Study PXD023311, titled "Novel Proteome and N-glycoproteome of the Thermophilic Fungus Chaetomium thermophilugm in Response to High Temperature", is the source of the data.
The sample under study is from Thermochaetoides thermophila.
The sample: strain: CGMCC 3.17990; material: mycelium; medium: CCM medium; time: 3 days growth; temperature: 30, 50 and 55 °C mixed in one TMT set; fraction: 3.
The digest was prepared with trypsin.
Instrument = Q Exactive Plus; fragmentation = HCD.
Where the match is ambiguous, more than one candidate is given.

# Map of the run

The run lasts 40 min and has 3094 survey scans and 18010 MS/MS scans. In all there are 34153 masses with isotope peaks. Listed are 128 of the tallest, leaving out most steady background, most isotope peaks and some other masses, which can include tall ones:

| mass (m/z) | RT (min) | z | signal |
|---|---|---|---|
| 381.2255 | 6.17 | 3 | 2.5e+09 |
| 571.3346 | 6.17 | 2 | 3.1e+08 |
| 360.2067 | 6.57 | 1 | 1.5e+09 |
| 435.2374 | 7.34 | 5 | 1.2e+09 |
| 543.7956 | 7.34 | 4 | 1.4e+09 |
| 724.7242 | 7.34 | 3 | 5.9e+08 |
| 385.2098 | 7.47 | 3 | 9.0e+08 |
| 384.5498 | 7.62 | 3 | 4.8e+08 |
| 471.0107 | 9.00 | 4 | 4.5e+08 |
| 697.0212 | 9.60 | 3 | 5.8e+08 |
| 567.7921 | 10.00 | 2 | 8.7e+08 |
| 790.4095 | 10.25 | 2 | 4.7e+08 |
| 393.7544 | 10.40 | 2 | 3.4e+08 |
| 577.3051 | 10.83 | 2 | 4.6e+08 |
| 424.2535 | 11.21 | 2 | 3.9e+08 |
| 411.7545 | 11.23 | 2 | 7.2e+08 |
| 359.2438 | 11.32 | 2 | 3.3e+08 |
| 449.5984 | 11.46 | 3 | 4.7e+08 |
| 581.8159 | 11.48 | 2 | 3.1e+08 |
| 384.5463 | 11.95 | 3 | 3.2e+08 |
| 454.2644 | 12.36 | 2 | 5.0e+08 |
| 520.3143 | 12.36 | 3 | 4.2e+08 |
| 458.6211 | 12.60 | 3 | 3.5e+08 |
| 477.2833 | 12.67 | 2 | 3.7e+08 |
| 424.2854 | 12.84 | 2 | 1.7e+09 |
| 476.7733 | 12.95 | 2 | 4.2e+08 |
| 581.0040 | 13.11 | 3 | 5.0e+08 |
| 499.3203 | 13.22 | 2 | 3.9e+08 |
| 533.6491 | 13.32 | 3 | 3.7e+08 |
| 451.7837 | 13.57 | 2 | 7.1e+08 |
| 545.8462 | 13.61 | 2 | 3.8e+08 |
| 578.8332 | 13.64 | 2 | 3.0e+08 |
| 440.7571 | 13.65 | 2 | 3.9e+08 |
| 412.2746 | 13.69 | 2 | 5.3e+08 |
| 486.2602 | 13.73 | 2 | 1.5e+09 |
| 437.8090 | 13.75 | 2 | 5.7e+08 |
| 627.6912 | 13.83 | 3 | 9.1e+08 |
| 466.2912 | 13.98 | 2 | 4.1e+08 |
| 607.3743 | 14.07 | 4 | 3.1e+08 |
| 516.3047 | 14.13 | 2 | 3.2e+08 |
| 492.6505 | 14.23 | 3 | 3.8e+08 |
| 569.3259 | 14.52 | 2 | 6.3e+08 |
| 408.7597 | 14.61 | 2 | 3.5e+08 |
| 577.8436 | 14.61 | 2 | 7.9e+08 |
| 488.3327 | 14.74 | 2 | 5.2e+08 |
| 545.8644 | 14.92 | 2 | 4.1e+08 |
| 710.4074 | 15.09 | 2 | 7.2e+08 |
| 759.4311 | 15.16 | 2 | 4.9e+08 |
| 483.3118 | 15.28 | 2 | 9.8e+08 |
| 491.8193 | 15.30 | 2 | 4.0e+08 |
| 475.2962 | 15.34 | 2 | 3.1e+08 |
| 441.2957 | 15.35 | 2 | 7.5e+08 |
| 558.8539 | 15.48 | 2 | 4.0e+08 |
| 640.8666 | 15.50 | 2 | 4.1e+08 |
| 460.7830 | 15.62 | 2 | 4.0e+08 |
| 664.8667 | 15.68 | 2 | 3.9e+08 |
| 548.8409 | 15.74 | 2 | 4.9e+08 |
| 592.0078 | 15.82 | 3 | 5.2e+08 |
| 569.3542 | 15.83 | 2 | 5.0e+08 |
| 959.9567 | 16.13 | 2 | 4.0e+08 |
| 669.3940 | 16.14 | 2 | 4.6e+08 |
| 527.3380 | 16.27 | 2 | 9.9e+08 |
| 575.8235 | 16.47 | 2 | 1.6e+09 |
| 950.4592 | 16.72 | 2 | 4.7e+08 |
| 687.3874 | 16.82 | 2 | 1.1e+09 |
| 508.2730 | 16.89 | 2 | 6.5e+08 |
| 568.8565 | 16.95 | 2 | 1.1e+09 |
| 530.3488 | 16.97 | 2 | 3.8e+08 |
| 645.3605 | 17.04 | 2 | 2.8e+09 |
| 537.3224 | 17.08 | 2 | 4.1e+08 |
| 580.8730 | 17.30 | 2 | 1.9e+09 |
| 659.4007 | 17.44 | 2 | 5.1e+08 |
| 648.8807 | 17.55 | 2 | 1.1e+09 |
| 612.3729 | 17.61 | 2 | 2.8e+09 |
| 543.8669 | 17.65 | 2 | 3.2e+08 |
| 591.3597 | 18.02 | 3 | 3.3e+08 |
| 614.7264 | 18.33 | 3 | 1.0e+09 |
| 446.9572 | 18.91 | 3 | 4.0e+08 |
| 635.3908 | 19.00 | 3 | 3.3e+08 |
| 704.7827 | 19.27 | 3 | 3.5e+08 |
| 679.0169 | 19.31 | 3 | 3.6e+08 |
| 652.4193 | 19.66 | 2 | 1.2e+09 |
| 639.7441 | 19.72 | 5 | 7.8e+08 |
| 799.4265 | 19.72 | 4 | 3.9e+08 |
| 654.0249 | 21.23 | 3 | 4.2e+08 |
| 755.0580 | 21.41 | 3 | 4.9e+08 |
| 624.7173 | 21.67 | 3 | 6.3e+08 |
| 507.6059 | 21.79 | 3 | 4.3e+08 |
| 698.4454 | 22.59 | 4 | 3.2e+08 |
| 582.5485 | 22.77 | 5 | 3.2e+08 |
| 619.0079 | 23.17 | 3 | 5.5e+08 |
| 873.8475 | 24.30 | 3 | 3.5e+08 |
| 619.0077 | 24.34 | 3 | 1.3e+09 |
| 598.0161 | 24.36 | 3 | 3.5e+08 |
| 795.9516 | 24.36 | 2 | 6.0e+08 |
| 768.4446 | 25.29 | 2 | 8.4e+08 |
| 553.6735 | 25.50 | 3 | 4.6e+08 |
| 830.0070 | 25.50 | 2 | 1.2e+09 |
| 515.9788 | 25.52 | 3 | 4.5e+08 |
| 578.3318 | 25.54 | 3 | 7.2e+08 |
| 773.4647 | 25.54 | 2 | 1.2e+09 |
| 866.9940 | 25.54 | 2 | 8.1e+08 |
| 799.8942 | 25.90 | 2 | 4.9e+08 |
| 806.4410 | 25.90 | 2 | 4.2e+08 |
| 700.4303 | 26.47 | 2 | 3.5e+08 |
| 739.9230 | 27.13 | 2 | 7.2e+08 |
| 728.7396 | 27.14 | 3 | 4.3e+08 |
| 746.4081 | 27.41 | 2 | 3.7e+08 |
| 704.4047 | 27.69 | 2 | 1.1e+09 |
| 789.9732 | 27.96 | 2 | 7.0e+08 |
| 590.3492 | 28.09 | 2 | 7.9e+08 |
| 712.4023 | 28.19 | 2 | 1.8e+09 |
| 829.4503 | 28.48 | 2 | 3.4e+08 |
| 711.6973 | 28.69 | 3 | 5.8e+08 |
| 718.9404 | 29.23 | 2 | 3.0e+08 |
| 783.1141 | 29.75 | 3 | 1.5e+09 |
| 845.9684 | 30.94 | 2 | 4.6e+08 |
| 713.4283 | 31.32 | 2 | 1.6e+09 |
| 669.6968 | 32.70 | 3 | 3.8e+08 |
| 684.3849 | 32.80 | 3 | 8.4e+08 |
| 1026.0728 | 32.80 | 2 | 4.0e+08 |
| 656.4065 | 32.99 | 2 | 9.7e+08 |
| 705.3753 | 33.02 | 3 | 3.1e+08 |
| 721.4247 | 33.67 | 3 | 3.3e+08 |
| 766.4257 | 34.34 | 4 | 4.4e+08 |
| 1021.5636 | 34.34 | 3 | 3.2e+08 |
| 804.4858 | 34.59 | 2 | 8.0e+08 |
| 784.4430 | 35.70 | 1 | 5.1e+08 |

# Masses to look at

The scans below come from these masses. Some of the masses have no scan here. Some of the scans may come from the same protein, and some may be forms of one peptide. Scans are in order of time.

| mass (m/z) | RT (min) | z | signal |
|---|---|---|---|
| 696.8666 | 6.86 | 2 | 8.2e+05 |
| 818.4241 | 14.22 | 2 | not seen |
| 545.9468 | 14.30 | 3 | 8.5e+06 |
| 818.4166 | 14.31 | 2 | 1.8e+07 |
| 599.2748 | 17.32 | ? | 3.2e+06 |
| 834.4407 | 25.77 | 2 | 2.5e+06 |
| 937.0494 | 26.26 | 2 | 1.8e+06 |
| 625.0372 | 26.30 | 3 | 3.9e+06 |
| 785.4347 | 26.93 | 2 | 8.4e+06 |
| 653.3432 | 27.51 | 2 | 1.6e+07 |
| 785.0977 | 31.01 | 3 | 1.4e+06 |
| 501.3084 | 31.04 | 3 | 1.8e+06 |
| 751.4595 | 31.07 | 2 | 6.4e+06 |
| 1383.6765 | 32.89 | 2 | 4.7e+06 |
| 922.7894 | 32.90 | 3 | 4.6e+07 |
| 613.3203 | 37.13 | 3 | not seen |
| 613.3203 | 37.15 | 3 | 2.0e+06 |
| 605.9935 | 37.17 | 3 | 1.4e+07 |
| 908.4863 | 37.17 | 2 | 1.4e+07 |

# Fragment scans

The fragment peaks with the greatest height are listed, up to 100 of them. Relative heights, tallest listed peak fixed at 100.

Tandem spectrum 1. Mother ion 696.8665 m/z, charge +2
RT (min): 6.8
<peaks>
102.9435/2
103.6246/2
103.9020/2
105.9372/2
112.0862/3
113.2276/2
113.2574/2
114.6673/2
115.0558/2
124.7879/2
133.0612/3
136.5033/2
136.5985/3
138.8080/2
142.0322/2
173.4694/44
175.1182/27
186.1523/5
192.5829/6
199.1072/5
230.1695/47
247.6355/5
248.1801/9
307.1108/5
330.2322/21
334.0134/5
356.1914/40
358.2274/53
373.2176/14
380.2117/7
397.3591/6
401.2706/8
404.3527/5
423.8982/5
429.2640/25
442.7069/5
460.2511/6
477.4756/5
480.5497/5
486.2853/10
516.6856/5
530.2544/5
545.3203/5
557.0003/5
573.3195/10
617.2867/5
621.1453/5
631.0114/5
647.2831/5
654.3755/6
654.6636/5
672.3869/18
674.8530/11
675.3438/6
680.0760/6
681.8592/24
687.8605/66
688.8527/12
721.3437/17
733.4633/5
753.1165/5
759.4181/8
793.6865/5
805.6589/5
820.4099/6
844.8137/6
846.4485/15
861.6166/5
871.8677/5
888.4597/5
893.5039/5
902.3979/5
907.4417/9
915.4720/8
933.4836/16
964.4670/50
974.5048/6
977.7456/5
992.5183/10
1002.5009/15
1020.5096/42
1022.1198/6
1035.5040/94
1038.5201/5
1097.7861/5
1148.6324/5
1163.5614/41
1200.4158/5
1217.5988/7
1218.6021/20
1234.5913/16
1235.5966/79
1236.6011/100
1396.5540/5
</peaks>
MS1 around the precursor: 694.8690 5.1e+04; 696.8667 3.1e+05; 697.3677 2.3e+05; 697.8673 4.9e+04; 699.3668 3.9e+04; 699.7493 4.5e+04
Labelled peaks:
y1 +R 175.1182
y3 +PT 373.2176
y4 +S 460.2511
y7 +SSS 721.3437
y8 +V 820.4099
y9 +S 907.4417
y10 +G 964.4670
y11 +A 1035.5040
b1 +[TMT6plex]-Q 358.2274
b2 +A 429.2640
b3 +G 486.2853
b4 +S 573.3195
b5 +V 672.3869
b6 +S 759.4181
b7 +S 846.4485
b8 +S 933.4836
b9 +S 1020.5096
b11 +PT 1218.6021
y3-NH3 356.1914
y5-NH3 530.2544
y6-NH3 617.2867
b5-H2O 654.3755
b8-H2O 915.4720
b9-H2O 1002.5009
a1 330.2322
a2 401.2706
a4 545.3203
a9 992.5183
p-H2O²⁺ 687.8605
int PT 199.1072
imm. R-NH3 112.0862
intact tag 230.1695
Sequences that fit:
1. [TMT6plex]-QAGSVSSSSPTR, 0.99
From: Actin interacting protein 3 C-terminal domain-containing protein (CTHT_0015710, G0S222, Chaetomium thermophilum)

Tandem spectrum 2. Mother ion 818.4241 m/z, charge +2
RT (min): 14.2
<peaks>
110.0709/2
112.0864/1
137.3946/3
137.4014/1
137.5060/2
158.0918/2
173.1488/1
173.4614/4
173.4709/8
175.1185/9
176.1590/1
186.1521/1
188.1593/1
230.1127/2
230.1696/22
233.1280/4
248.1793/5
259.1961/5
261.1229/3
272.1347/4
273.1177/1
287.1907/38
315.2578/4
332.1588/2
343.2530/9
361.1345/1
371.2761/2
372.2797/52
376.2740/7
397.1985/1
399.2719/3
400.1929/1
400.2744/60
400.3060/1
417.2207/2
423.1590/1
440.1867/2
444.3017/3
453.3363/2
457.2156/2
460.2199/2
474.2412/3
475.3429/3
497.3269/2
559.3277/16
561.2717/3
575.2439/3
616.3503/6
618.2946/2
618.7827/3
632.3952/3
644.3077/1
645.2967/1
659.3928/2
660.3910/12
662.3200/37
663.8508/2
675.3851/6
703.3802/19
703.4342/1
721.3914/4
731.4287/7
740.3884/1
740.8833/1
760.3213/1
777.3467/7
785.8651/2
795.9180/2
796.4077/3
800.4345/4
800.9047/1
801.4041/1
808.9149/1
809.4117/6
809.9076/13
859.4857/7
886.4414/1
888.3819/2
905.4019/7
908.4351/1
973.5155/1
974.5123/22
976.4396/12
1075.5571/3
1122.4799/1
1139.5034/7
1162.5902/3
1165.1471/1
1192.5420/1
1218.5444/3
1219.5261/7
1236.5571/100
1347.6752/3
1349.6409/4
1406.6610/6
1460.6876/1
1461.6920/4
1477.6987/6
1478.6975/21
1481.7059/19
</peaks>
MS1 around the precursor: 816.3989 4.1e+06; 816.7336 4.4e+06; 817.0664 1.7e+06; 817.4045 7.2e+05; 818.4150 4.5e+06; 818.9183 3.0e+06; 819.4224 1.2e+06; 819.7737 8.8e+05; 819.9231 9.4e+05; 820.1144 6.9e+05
Labelled peaks:
y1 +R 175.1185
y3 +QN 417.2207
y4 +G 474.2412
y5 +S 561.2717
y6 +T 662.3200
y7 +D 777.3467
y8 +Q 905.4019
y9 +A 976.4396
y10 +Y 1139.5034
y11 +P 1236.5571
y11²⁺ 618.7827
y12 +I 1349.6409
b1 +[TMT6plex]-G 287.1907
b2 +I 400.2744
b3 +P 497.3269
b4 +Y 660.3910
b5 +A 731.4287
b6 +Q 859.4857
b7 +D 974.5123
b8 +T 1075.5571
b9 +S 1162.5902
b11 +GQ 1347.6752
y1-NH3 158.0918
y2-NH3 272.1347
y3-NH3 400.1929
y4-NH3 457.2156
y6-H2O 644.3077
y6-NH3 645.2967
y7-NH3 760.3213
y8-NH3 888.3819
y10-NH3 1122.4799
y11-H2O 1218.5444
y11-NH3 1219.5261
a1 259.1961
a2 372.2797
a4 632.3952
a5 703.4342
p-H2O²⁺ 809.4117
p-NH3²⁺ 809.9076
int PY-CO 233.1280
int PY 261.1229
int SGQ 273.1177
int PYA 332.1588
int DTSG 361.1345
int PYAQ 460.2199
int PYAQD 575.2439
imm. R-NH3 112.0864
intact tag 230.1696
Sequences that fit:
1. [TMT6plex]-GIPYAQDTSGQNR, 0.90
From: Carboxylic ester hydrolase (CTHT_0002330, G0RZB1, Chaetomium thermophilum)

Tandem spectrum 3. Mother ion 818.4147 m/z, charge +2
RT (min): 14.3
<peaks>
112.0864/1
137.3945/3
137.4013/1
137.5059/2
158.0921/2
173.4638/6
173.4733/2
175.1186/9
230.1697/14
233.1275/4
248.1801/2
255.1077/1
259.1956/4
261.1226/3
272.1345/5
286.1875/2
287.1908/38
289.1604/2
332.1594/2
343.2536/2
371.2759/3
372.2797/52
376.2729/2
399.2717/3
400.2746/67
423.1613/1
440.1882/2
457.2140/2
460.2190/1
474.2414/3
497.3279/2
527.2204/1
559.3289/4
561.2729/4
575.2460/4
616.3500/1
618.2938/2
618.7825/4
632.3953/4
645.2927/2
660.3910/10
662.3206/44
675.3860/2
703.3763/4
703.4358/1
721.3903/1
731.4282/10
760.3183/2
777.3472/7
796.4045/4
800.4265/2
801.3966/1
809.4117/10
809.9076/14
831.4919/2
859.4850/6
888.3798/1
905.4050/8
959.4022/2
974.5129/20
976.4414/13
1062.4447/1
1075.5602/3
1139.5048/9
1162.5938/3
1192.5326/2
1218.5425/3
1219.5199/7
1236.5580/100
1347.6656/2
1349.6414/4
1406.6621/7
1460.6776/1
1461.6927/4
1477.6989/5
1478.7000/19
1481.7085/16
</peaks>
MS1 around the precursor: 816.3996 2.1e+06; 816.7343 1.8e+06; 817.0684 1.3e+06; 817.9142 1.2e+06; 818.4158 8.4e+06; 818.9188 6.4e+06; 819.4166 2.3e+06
The same precursor as scan 2 and at about the same time. Recurring here: that scan's y6, y7, y8, y9, y10, y11, y11²⁺ and y12.
Labelled peaks:
y1 +R 175.1186
y2 +N 289.1604
y4 +GQ 474.2414
y5 +S 561.2729
y6 +T 662.3206
y7 +D 777.3472
y8 +Q 905.4050
y9 +A 976.4414
y10 +Y 1139.5048
y11 +P 1236.5580
y11²⁺ 618.7825
y12 +I 1349.6414
b1 +[TMT6plex]-G 287.1908
b2 +I 400.2746
b3 +P 497.3279
b4 +Y 660.3910
b5 +A 731.4282
b6 +Q 859.4850
b7 +D 974.5129
b8 +T 1075.5602
b9 +S 1162.5938
b11 +GQ 1347.6656
y1-NH3 158.0921
y2-NH3 272.1345
y4-NH3 457.2140
y6-NH3 645.2927
y7-NH3 760.3183
y8-NH3 888.3798
y11-H2O 1218.5425
a1 259.1956
a2 372.2797
a4 632.3953
a5 703.4358
a6 831.4919
p-H2O²⁺ 809.4117
p-NH3²⁺ 809.9076
int PY-CO 233.1275
int PY 261.1226
int PYA 332.1594
int PYAQ 460.2190
int PYAQD 575.2460
imm. R-NH3 112.0864
intact tag 230.1697
Sequences that fit:
1. [TMT6plex]-GIPYAQDTSGQNR, 0.99
From: Carboxylic ester hydrolase (CTHT_0002330, G0RZB1, Chaetomium thermophilum)

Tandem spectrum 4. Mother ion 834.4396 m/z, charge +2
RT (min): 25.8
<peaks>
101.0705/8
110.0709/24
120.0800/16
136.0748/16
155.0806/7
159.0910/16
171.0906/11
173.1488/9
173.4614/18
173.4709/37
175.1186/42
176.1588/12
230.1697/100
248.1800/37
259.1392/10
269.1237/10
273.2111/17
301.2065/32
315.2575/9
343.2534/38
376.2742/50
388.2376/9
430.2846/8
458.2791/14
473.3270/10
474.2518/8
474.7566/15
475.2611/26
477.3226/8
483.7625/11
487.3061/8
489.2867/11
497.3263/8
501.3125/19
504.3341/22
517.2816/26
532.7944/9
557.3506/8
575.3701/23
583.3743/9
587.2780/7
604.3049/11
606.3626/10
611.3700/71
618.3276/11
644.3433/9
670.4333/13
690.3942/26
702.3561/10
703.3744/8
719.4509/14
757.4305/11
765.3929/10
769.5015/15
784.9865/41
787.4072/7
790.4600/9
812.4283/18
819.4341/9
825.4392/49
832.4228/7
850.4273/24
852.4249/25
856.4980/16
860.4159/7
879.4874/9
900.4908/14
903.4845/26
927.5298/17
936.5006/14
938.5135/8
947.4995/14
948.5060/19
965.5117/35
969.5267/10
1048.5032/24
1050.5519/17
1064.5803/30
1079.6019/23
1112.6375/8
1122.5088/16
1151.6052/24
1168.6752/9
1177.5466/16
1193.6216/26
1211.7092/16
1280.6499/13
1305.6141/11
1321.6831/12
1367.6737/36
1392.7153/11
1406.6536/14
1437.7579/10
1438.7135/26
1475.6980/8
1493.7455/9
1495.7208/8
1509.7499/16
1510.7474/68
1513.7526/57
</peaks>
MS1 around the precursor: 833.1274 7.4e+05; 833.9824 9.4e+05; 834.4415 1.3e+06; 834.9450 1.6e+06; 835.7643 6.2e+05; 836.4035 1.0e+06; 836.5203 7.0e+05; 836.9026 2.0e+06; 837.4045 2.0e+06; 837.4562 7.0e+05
Labelled peaks:
y1 +R 175.1186
y4 +QAT 475.2611
y5 +E 604.3049
y6 +V 703.3744
y8 +SL 903.4845
y9 +F 1050.5519
y10 +T 1151.6052
y11 +E 1280.6499
y12 +S 1367.6737
b1 +[TMT6plex]-A 301.2065
b2 +S 388.2376
b3 +E 517.2816
b4 +T 618.3276
b5 +F 765.3929
b6 +S 852.4249
b7 +L 965.5117
b8 +V 1064.5803
b9 +E 1193.6216
b10 +Q 1321.6831
b11 +A 1392.7153
b12 +T 1493.7455
y2-NH3 259.1392
y5-NH3 587.2780
b7-H2O 947.4995
a1 273.2111
a3 489.2867
p-H2O²⁺ 825.4392
imm. Q 101.0705
imm. F 120.0800
intact tag 230.1697
Sequences that fit:
1. [TMT6plex]-ASETFSLVEQATR, 0.99
From: Actin interacting protein 3 C-terminal domain-containing protein (CTHT_0015710, G0S222, Chaetomium thermophilum)

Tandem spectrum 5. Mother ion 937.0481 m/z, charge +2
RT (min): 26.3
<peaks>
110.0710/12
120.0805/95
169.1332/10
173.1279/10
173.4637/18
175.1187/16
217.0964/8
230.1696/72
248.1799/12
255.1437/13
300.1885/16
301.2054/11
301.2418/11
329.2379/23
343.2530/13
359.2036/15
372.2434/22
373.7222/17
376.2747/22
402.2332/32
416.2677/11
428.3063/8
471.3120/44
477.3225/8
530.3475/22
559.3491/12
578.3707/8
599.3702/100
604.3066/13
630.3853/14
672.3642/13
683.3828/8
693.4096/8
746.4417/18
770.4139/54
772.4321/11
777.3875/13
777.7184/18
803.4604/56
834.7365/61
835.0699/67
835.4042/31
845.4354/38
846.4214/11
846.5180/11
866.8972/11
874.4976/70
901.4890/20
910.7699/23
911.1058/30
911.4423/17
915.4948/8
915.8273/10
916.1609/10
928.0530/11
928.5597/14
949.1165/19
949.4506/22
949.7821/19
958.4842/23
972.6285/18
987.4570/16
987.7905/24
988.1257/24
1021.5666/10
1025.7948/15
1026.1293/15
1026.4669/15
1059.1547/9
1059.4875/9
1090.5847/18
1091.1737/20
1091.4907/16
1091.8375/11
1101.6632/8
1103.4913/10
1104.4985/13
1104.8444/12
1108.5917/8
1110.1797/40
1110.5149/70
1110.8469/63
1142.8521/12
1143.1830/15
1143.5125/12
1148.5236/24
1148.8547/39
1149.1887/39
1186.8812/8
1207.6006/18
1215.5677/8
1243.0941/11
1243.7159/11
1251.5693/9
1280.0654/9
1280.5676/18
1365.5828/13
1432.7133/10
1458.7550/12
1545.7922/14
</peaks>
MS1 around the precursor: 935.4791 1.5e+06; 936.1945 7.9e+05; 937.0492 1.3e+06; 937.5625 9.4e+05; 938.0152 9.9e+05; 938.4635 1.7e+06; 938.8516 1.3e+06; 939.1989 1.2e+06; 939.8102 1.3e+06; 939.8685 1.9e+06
Labelled peaks:
y1 +K[TMT6plex] 376.2747
y2 +T 477.3225
y3 +T 578.3707
y7 972.6285
y8 +E 1101.6632
b1 +[TMT6plex]-I 343.2530
b6 772.4321
b7 +E 901.4890
p-H2O²⁺ 928.0530
intact tag 230.1696
p-H2O²⁺ iso1 928.5597
Sequences that fit:
1. [TMT6plex]-IGSEGVEPLALTTK[TMT6plex], 0.55
2. something else, 0.45
From: Aminopeptidase (CTHT_0020550, G0S3C8, Chaetomium thermophilum), if the peptide is right

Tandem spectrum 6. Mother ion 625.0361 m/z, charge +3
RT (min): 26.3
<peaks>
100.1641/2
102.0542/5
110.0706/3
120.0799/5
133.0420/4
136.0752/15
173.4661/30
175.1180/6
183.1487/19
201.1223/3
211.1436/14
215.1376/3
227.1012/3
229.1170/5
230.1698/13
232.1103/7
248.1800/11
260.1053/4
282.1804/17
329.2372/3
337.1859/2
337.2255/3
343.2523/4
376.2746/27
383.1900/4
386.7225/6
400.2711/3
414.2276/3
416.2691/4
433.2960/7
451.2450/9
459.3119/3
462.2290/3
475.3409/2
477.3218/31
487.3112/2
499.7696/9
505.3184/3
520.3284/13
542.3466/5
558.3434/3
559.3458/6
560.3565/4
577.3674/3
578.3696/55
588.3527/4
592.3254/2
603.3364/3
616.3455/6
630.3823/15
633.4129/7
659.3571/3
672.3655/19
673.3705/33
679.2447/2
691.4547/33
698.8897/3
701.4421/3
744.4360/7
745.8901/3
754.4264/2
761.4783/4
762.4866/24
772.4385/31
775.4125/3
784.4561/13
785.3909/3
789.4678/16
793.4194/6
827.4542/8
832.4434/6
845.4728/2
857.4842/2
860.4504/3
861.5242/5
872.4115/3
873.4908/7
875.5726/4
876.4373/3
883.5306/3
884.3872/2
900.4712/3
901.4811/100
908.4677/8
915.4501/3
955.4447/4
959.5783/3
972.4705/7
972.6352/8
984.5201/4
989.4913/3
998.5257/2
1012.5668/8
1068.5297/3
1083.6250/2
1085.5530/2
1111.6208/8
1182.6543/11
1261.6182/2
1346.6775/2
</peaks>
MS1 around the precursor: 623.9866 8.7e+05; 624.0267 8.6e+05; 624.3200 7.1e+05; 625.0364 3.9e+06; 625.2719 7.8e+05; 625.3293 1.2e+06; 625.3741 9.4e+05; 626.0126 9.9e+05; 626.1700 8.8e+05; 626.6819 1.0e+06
Labelled peaks:
y1 +K[TMT6plex] 376.2746
y2 +T 477.3218
y3 +T 578.3696
y4 +L 691.4547
y5 +A 762.4866
y6 +L 875.5726
y7 +P 972.6352
b1 +[TMT6plex]-I 343.2523
b2 +G 400.2711
b3 +S 487.3112
b4 +E 616.3455
b5 +G 673.3705
b6 +V 772.4385
b7 +E 901.4811
b8 +P 998.5257
b9 +L 1111.6208
b10 +A 1182.6543
y3-H2O 560.3565
y4-H2O²⁺ 337.2255
b6-H2O 754.4264
a3 459.3119
a4 588.3527
a7 873.4908
a9 1083.6250
int PL-CO 183.1487
int VE-CO 201.1223
int PL 211.1436
int LT 215.1376
int EP 227.1012
int VE 229.1170
int PLA 282.1804
int GVEP 383.1900
imm. E 102.0542
intact tag 230.1698
Sequences that fit:
1. [TMT6plex]-IGSEGVEPLALTTK[TMT6plex], 0.99
From: Aminopeptidase (CTHT_0020550, G0S3C8, Chaetomium thermophilum)

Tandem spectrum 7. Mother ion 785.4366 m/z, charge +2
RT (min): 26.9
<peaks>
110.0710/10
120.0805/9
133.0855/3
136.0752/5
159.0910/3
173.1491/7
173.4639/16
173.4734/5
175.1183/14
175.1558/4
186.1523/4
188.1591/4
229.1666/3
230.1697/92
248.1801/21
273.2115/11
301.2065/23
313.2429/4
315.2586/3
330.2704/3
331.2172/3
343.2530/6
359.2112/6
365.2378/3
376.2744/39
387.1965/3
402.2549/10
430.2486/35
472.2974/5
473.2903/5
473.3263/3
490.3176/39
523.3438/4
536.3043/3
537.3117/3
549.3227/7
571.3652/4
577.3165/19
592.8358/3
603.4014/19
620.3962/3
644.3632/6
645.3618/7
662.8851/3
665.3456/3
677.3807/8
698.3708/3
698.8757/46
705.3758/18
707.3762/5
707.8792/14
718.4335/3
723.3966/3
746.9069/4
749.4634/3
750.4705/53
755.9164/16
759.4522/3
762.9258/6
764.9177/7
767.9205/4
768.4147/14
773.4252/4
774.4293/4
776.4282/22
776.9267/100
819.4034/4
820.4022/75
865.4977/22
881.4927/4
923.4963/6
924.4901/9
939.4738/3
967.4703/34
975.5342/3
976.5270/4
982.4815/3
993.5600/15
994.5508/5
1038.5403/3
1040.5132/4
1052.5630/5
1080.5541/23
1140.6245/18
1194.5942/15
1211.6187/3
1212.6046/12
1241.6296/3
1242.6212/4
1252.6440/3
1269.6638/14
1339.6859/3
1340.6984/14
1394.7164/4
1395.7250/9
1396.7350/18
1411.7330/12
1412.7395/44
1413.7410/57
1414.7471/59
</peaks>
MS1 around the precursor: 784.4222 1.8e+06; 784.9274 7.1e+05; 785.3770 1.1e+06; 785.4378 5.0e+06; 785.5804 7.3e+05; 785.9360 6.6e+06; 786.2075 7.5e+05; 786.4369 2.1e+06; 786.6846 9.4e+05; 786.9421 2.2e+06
Labelled peaks:
y1 +K[TMT6plex] 376.2744
y2 +N 490.3176
y3 +I 603.4014
y4 +F 750.4705
y5 +D 865.4977
y6 +Q 993.5600
y7 +F 1140.6245
y8 +E 1269.6638
b1 +[TMT6plex]-A 301.2065
b2 +E 430.2486
b3 +F 577.3165
b4 +Q 705.3758
b5 +D 820.4022
b6 +F 967.4703
b7 +I 1080.5541
b8 +N 1194.5942
y2-NH3 473.2903
y6-NH3 976.5270
y8-NH3 1252.6440
a1 273.2115
a2 402.2549
a3 549.3227
a4 677.3807
a6 939.4738
a7 1052.5630
p-H2O²⁺ 776.4282
p-NH3²⁺ 776.9267
imm. F 120.0805
intact tag 230.1697
Sequences that fit:
1. [TMT6plex]-AEFQDFINK[TMT6plex], 0.99
From: Putative vacuolar protein sorting-associated protein (CTHT_0023300, G0S4R9, Chaetomium thermophilum)

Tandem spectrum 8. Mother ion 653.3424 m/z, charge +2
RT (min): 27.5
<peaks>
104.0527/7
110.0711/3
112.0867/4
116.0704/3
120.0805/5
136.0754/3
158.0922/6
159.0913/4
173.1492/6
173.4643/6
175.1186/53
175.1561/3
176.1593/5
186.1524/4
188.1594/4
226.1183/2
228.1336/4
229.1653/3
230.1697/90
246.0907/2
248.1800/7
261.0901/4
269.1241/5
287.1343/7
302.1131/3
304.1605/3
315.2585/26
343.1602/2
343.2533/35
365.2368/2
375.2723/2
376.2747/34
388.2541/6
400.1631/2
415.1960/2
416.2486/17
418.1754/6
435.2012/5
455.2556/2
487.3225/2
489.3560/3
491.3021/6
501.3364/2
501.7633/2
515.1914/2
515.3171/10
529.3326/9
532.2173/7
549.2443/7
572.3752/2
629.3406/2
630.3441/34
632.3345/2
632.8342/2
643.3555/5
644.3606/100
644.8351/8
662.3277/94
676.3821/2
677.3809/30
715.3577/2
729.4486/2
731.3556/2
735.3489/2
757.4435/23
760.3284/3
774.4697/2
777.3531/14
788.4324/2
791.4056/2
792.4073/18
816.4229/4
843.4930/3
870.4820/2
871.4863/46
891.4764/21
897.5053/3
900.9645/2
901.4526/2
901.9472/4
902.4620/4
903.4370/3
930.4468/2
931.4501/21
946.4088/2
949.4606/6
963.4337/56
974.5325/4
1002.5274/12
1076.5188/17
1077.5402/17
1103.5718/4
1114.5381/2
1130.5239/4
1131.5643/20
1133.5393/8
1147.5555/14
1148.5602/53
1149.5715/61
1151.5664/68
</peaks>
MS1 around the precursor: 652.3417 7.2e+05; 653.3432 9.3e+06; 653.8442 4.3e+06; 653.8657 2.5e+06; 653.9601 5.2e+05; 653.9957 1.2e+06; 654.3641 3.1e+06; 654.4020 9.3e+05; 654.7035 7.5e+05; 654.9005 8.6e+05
Labelled peaks:
y1 +R 175.1186
y2 +E 304.1605
y3 +M 435.2012
y4 +N 549.2443
y5 +I 662.3277
y6 +D 777.3531
y7 +W 963.4337
b1 +[TMT6plex]-I 343.2533
b2 +W 529.3326
b3 +D 644.3606
b4 +I 757.4435
b5 +N 871.4863
b6 +M 1002.5274
b7 +E 1131.5643
y1-NH3 158.0922
y2-NH3 287.1343
y3-NH3 418.1754
y4-NH3 532.2173
y6-NH3 760.3284
y7-NH3 946.4088
b7-NH3 1114.5381
a1 315.2585
a2 501.3364
a4 729.4486
a5 843.4930
a6 974.5325
a7 1103.5718
p-NH3²⁺ 644.8351
int IN 228.1336
int NM 246.0907
int ME 261.0901
int WD 302.1131
int DIN 343.1602
int WDI 415.1960
imm. M 104.0527
imm. R-NH3 112.0867
imm. W 159.0913
intact tag 230.1697
Sequences that fit:
1. [TMT6plex]-IWDINMER, 0.99
From: Protein phosphatase PP2A regulatory subunit B (CTHT_0010180, G0S0I9, Chaetomium thermophilum)

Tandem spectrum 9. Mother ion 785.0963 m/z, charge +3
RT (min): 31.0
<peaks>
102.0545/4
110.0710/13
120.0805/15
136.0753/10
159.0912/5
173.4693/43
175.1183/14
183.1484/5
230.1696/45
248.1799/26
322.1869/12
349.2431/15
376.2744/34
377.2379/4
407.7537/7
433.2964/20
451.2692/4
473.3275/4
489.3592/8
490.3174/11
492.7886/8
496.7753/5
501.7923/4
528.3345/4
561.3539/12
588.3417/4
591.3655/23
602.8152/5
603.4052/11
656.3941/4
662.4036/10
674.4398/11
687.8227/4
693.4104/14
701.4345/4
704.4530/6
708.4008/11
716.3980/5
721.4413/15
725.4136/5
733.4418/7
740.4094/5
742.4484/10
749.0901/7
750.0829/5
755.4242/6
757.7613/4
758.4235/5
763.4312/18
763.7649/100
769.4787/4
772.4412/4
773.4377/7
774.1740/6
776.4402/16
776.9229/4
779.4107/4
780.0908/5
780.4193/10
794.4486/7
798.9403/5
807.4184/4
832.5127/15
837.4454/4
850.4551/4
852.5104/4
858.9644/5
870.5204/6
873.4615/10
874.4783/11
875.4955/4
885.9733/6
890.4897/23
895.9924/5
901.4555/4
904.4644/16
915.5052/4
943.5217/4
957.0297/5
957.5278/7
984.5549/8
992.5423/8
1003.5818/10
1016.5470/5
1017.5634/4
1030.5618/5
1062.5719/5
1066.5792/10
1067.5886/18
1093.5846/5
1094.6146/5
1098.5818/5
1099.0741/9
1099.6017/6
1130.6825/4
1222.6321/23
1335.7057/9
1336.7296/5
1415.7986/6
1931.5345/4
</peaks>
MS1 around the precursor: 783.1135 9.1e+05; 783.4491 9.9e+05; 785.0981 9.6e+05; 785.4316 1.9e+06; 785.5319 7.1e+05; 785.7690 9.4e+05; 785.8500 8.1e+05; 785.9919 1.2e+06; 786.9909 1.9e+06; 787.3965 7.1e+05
Labelled peaks:
y1 +R 175.1183
y2 +F 322.1869
y6 807.4184
y7 +P 904.4644
y10 +PGK[TMT6plex] 1415.7986
y10²⁺ 708.4008
y12²⁺ +AT 794.4486
y13²⁺ +E 858.9644
y14²⁺ +L 915.5052
b1 +[TMT6plex]-F 377.2379
b5 837.4454
b9²⁺ 725.4136
b14²⁺ 1016.5470
y13-NH3²⁺ 850.4551
b5-CH4SO 773.4377
b9-H2O²⁺ 716.3980
b13-NH3²⁺ 943.5217
a1 349.2431
p-CH4SO³⁺ 763.7649
p-NH3³⁺ 779.4107
imm. E 102.0545
imm. F 120.0805
imm. W 159.0912
intact tag 230.1696
Sequences that fit:
1. [TMT6plex]-FM[Oxidation]LEATPGK[TMT6plex]PWGIEFR, 0.99
From: Glutamate--cysteine ligase (CTHT_0052390, G0SDN3, Chaetomium thermophilum)

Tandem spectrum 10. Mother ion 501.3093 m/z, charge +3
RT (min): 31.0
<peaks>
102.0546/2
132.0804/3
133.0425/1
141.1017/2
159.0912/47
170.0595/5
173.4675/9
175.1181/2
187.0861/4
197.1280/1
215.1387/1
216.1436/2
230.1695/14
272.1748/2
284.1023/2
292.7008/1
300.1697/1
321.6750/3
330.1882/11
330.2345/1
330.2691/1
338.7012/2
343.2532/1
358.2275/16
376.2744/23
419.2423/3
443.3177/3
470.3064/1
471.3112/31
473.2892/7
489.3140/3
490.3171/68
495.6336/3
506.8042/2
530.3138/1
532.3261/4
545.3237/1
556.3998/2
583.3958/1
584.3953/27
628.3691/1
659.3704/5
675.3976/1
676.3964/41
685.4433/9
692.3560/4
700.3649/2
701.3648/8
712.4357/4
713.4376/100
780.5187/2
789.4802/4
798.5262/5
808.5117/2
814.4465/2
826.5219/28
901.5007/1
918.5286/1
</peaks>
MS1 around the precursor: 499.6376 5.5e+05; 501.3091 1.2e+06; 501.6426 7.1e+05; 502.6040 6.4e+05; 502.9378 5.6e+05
Labelled peaks:
y1 +K[TMT6plex] 376.2744
y2 +N 490.3171
y3 +W 676.3964
y3²⁺ 338.7012
y4 +I 789.4802
y5 +E 918.5286
b1 +[TMT6plex]-Q 358.2275
b2 +L 471.3112
b3 +L 584.3953
b4 +E 713.4376
b5 +I 826.5219
y2-NH3 473.2892
y3-NH3 659.3704
y3-NH3²⁺ 330.1882
y5-NH3 901.5007
b5-H2O 808.5117
a1 330.2345
a2 443.3177
a3 556.3998
a4 685.4433
a5 798.5262
p-NH3³⁺ 495.6336
int IW-CO 272.1748
int IW 300.1697
imm. E 102.0546
imm. W 159.0912
intact tag 230.1695
Sequences that fit:
1. [TMT6plex]-QLLEIWNK[TMT6plex], 0.99
From: Glutamate--cysteine ligase (CTHT_0052390, G0SDN3, Chaetomium thermophilum)

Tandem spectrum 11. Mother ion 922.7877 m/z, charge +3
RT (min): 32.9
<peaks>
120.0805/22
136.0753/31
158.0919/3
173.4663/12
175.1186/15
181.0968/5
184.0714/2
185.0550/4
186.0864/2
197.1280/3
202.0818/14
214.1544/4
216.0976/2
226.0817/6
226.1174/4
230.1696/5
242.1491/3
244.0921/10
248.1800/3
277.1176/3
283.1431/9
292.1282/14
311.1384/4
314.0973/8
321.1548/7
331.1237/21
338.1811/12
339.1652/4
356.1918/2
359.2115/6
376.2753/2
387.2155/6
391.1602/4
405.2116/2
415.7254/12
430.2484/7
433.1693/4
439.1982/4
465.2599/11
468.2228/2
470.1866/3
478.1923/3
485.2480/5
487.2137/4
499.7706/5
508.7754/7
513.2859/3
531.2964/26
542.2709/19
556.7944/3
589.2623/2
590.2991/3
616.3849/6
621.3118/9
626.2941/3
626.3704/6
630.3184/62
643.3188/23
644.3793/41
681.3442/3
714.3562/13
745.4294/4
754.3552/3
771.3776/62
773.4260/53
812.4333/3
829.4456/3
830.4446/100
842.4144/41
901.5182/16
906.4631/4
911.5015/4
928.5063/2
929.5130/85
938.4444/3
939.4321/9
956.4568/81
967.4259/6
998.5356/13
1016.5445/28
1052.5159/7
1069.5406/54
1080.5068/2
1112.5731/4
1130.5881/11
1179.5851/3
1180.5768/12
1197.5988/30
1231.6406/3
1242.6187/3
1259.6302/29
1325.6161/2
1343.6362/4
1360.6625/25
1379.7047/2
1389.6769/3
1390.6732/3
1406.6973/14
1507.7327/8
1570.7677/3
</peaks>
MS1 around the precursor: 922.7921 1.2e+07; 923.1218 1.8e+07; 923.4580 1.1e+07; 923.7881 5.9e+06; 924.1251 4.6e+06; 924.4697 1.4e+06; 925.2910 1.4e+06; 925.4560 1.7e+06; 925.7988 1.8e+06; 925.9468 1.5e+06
Labelled peaks:
y1 +R 175.1186
y2 +Y 338.1811
y3 +F 485.2480
y4 +G 542.2709
y5 +T 643.3188
y6 +A 714.3562
y7 +G 771.3776
y8 +A 842.4144
y9 +N 956.4568
y10 +L 1069.5406
y11 +Q 1197.5988
y12 +Y 1360.6625
y13 +F 1507.7327
b1 +[TMT6plex]-E 359.2115
b2 +A 430.2484
b3 +T 531.2964
b4 +I 644.3793
b5 +E 773.4260
b6 +G 830.4446
b7 +V 929.5130
b8 +S 1016.5445
b9 +N 1130.5881
b10 +E 1259.6302
b11 +F 1406.6973
y1-NH3 158.0919
y2-NH3 321.1548
y3-NH3 468.2228
y5-NH3 626.2941
y9-H2O 938.4444
y9-NH3 939.4321
y10-NH3 1052.5159
y11-H2O 1179.5851
y11-NH3 1180.5768
y11-H2O²⁺ 590.2991
y12-NH3 1343.6362
b3-H2O 513.2859
b4-H2O 626.3704
b6-H2O 812.4333
b7-H2O 911.5015
b8-H2O 998.5356
b9-H2O 1112.5731
b11-NH3 1389.6769
a4 616.3849
a5 745.4294
a7 901.5182
a10 1231.6406
int SN-H2O 184.0714
int NA 186.0864
int SN 202.0818
int QL-CO 214.1544
int NE-CO 216.0976
int NE-H2O 226.0817
int QL 242.1491
int NE 244.0921
int EF 277.1176
int FY-CO 283.1431
int YQ 292.1282
int FY 311.1384
int SNE 331.1237
int QLN 356.1918
int NEF 391.1602
int YQL 405.2116
int FYQ 439.1982
int SNEF 478.1923
imm. F 120.0805
imm. Y 136.0753
intact tag 230.1696
b11-NH3 iso1 1390.6732
Sequences that fit:
1. [TMT6plex]-EATIEGVSNEFYQLNAGATGFYR, 0.99
From: Aminopeptidase (CTHT_0020550, G0S3C8, Chaetomium thermophilum)

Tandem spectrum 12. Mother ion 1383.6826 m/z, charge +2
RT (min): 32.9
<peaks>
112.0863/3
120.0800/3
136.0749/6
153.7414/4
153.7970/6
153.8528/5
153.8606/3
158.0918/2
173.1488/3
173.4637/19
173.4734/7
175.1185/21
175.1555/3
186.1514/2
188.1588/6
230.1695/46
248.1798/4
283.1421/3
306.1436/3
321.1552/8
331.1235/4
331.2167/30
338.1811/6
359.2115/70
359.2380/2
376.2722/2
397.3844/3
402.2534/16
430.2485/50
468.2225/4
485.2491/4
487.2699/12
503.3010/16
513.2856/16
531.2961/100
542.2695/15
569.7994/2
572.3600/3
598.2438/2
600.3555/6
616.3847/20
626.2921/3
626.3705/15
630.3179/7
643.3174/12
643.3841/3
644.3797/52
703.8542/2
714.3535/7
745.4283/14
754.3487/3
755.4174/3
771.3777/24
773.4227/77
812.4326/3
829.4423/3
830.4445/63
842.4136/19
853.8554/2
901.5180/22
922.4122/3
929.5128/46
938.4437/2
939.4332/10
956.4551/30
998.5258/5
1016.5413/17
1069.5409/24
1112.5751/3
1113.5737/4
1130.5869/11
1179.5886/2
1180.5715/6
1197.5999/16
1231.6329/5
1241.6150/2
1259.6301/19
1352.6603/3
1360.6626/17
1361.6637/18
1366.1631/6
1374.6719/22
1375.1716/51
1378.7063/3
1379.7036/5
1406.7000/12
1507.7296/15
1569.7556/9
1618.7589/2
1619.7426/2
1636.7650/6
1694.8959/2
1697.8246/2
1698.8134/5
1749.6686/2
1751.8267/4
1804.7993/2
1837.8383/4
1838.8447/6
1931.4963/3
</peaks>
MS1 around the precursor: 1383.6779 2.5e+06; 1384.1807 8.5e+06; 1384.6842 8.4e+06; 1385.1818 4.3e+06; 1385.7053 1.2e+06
Same neutral mass as scan 11, at another charge and at about the same time. The peaks in common include scan 11's y6, y7, y8, y9, y10, y11, y12 and y13.
Labelled peaks:
y1 +R 175.1185
y2 +Y 338.1811
y3 +F 485.2491
y4 +G 542.2695
y5 +T 643.3174
y6 +A 714.3535
y7 +G 771.3777
y8 +A 842.4136
y9 +N 956.4551
y10 +L 1069.5409
y11 +Q 1197.5999
y12 +Y 1360.6626
y13 +F 1507.7296
y14 +E 1636.7650
y16 +SN 1837.8383
b1 +[TMT6plex]-E 359.2115
b2 +A 430.2485
b3 +T 531.2961
b4 +I 644.3797
b5 +E 773.4227
b6 +G 830.4445
b7 +V 929.5128
b8 +S 1016.5413
b9 +N 1130.5869
b10 +E 1259.6301
b11 +F 1406.7000
b12 +Y 1569.7556
b13 +Q 1697.8246
y1-NH3 158.0918
y2-NH3 321.1552
y3-NH3 468.2225
y5-NH3 626.2921
y7-NH3 754.3487
y9-H2O 938.4437
y9-NH3 939.4332
y11-H2O 1179.5886
y11-NH3 1180.5715
y14-H2O 1618.7589
y14-NH3 1619.7426
b3-H2O 513.2856
b4-H2O 626.3705
b5-H2O 755.4174
b6-H2O 812.4326
b8-H2O 998.5258
b9-H2O 1112.5751
b10-H2O 1241.6150
a1 331.2167
a2 402.2534
a3 503.3010
a4 616.3847
a5 745.4283
a7 901.5180
a10 1231.6329
a11 1378.7063
p-H2O²⁺ 1374.6719
p-NH3²⁺ 1375.1716
int TGF 306.1436
int SNE 331.1235
imm. R-NH3 112.0863
imm. F 120.0800
imm. Y 136.0749
intact tag 230.1695
b9-H2O iso1 1113.5737
y12 iso1 1361.6637
y16 iso1 1838.8447
Sequences that fit:
1. [TMT6plex]-EATIEGVSNEFYQLNAGATGFYR, 0.99
From: Aminopeptidase (CTHT_0020550, G0S3C8, Chaetomium thermophilum)

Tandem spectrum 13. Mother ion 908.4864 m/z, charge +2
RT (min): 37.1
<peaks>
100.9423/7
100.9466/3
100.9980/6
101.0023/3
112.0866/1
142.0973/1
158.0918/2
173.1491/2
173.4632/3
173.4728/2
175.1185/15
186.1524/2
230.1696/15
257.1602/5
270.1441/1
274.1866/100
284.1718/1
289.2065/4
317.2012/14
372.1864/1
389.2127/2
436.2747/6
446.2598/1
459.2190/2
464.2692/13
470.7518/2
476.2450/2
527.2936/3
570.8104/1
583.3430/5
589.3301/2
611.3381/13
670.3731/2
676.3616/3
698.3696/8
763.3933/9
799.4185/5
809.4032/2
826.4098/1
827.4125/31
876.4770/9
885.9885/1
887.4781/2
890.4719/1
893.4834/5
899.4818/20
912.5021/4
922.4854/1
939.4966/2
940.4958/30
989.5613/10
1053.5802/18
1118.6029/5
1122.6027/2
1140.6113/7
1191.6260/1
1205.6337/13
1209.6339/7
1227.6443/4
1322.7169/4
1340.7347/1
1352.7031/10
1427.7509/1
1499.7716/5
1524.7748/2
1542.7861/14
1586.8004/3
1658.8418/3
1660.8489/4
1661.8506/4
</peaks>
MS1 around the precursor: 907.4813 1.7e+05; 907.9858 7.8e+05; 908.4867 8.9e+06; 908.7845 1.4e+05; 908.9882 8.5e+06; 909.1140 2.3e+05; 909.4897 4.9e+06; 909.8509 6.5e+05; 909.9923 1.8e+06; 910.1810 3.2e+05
Labelled peaks:
y1 +R 175.1185
y2 +V 274.1866
y3 +D 389.2127
y4 +S 476.2450
y5 +I 589.3301
y6 +S 676.3616
y7 +S 763.3933
y8 +I 876.4770
y9 +I 989.5613
y10 +E 1118.6029
y11 +S 1205.6337
y12 +F 1352.7031
y13 +F 1499.7716
b1 +[TMT6plex]-S 317.2012
b2 +F 464.2692
b3 +F 611.3381
b4 +S 698.3696
b5 +E 827.4125
b6 +I 940.4958
b7 +I 1053.5802
b8 +S 1140.6113
b9 +S 1227.6443
b10 +I 1340.7347
b11 +S 1427.7509
b12 +D 1542.7861
y1-NH3 158.0918
y2-NH3 257.1602
y3-NH3 372.1864
y4-NH3 459.2190
b2-H2O 446.2598
b5-H2O 809.4032
b6-H2O 922.4854
b8-H2O 1122.6027
b9-H2O 1209.6339
b10-H2O 1322.7169
b12-H2O 1524.7748
a1 289.2065
a2 436.2747
a3 583.3430
a4 670.3731
a5 799.4185
a6 912.5021
p-H2O²⁺ 899.4818
imm. R-NH3 112.0866
intact tag 230.1696
Sequences that fit:
1. [TMT6plex]-SFFSEIISSISDVR, 0.99
From: Protein phosphatase PP2A regulatory subunit B (CTHT_0010180, G0S0I9, Chaetomium thermophilum)

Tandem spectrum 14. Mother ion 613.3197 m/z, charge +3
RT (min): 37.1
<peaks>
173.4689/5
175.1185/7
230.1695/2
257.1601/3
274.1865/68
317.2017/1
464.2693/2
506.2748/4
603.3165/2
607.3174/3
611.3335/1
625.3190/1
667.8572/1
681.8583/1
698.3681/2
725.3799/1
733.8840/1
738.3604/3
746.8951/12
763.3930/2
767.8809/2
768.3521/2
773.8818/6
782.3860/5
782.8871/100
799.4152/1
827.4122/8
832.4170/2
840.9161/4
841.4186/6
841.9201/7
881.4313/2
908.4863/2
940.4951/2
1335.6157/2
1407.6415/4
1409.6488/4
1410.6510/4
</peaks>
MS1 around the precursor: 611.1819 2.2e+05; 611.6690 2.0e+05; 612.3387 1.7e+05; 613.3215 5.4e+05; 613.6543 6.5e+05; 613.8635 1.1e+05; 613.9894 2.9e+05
Labelled peaks: none made
Sequences that fit: not identified

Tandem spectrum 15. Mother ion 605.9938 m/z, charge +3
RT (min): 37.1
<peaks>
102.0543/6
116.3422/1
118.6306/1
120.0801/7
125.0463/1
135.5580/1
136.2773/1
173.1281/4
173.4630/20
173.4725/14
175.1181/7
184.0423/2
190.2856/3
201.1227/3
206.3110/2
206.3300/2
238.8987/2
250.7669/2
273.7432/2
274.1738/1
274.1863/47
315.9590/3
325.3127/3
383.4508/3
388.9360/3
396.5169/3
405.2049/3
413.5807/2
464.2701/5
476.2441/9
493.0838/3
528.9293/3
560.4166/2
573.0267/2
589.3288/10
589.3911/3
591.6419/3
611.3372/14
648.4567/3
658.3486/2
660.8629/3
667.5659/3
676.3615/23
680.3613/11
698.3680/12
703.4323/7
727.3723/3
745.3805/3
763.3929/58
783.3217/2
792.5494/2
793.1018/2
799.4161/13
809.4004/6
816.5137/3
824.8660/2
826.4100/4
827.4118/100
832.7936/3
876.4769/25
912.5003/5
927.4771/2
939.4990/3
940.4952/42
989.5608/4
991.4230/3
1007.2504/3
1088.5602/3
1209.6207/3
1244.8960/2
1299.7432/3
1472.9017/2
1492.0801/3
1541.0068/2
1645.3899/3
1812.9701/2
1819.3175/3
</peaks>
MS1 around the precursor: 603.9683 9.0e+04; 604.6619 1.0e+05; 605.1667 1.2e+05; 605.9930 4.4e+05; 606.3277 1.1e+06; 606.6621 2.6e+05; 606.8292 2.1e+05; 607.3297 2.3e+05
The same neutral mass as scan 13, in a different charge state and at about the same time. Shared peaks include scan 13's y1, y2, y4, y5, y6, y7, y8 and y9.
Labelled peaks:
y1 +R 175.1181
y2 +V 274.1863
y4 +SD 476.2441
y5 +I 589.3288
y6 +S 676.3615
y7 +S 763.3929
y8 +I 876.4769
y9 +I 989.5608
b2 +[TMT6plex]-SF 464.2701
b3 +F 611.3372
b4 +S 698.3680
b5 +E 827.4118
b6 +I 940.4952
y6-H2O 658.3486
y7-H2O 745.3805
b4-H2O 680.3613
b5-H2O 809.4004
a5 799.4161
a6 912.5003
int IS-CO 173.1281
int IS 201.1227
imm. E 102.0543
imm. F 120.0801
Sequences that fit:
1. [TMT6plex]-SFFSEIISSISDVR, 0.99
From: Protein phosphatase PP2A regulatory subunit B (CTHT_0010180, G0S0I9, Chaetomium thermophilum)

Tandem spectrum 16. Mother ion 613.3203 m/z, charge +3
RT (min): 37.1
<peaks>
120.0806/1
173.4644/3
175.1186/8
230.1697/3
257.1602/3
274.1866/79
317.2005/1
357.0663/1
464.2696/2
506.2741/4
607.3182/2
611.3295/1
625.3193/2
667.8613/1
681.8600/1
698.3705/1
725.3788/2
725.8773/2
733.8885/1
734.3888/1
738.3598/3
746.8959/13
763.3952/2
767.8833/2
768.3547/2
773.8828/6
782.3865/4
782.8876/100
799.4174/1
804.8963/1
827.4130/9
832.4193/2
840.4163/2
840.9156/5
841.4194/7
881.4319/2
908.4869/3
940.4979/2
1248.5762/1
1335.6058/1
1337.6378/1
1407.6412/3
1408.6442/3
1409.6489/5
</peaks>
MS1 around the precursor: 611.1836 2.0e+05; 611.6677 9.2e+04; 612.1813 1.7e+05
Labelled peaks: none made
Sequences that fit: none found

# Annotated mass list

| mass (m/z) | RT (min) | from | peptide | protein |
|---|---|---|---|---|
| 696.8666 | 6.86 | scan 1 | [TMT6plex]-QAGSVSSSSPTR | Actin interacting protein 3 C-terminal domain-containing protein (G0S222) |
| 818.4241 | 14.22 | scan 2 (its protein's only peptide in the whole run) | [TMT6plex]-GIPYAQDTSGQNR | Carboxylic ester hydrolase (G0RZB1) (rests on one peptide) |
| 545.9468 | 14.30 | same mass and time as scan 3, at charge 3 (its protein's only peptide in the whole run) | [TMT6plex]-GIPYAQDTSGQNR | Carboxylic ester hydrolase (G0RZB1) (rests on one peptide) |
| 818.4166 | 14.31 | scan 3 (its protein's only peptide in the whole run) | [TMT6plex]-GIPYAQDTSGQNR | Carboxylic ester hydrolase (G0RZB1) (rests on one peptide) |
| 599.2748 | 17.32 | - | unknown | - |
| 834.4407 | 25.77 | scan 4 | [TMT6plex]-ASETFSLVEQATR | Actin interacting protein 3 C-terminal domain-containing protein (G0S222) |
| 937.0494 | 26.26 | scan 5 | [TMT6plex]-IGSEGVEPLALTTK[TMT6plex] (uncertain) | Aminopeptidase (G0S3C8), if the peptide is right |
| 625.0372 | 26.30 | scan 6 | [TMT6plex]-IGSEGVEPLALTTK[TMT6plex] | Aminopeptidase (G0S3C8) |
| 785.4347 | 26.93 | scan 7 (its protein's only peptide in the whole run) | [TMT6plex]-AEFQDFINK[TMT6plex] | Putative vacuolar protein sorting-associated protein (G0S4R9) (rests on one peptide) |
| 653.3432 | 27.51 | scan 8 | [TMT6plex]-IWDINMER | Protein phosphatase PP2A regulatory subunit B (G0S0I9) |
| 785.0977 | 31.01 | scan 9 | [TMT6plex]-FM[Oxidation]LEATPGK[TMT6plex]PWGIEFR | Glutamate--cysteine ligase (G0SDN3) |
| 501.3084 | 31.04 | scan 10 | [TMT6plex]-QLLEIWNK[TMT6plex] | Glutamate--cysteine ligase (G0SDN3) |
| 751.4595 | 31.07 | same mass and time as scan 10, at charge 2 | [TMT6plex]-QLLEIWNK[TMT6plex] | Glutamate--cysteine ligase (G0SDN3) |
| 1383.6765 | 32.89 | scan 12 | [TMT6plex]-EATIEGVSNEFYQLNAGATGFYR | Aminopeptidase (G0S3C8) |
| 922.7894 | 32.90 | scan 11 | [TMT6plex]-EATIEGVSNEFYQLNAGATGFYR | Aminopeptidase (G0S3C8) |
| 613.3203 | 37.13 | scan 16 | unknown | - |
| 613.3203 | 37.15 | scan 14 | unknown | - |
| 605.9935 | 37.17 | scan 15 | [TMT6plex]-SFFSEIISSISDVR | Protein phosphatase PP2A regulatory subunit B (G0S0I9) |
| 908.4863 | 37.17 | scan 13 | [TMT6plex]-SFFSEIISSISDVR | Protein phosphatase PP2A regulatory subunit B (G0S0I9) |

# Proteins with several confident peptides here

- Scans 1 and 4: 2 peptides of Actin interacting protein 3 C-terminal domain-containing protein (CTHT_0015710, G0S222, Chaetomium thermophilum). These scans cover residues 671-682 and 855-867 of its 1135 residues.
- Scans 6, 11 and 12: 2 peptides of Aminopeptidase (CTHT_0020550, G0S3C8, Chaetomium thermophilum). These scans cover residues 513-549 of its 884 residues. Scan 5 may belong here too.
- Scans 8, 13 and 15: 2 peptides of Protein phosphatase PP2A regulatory subunit B (CTHT_0010180, G0S0I9, Chaetomium thermophilum). These scans cover residues 287-300 and 318-325 of its 477 residues.
- Scans 9 and 10: 2 peptides of Glutamate--cysteine ligase (CTHT_0052390, G0SDN3, Chaetomium thermophilum). These scans cover residues 60-67 and 138-153 of its 723 residues.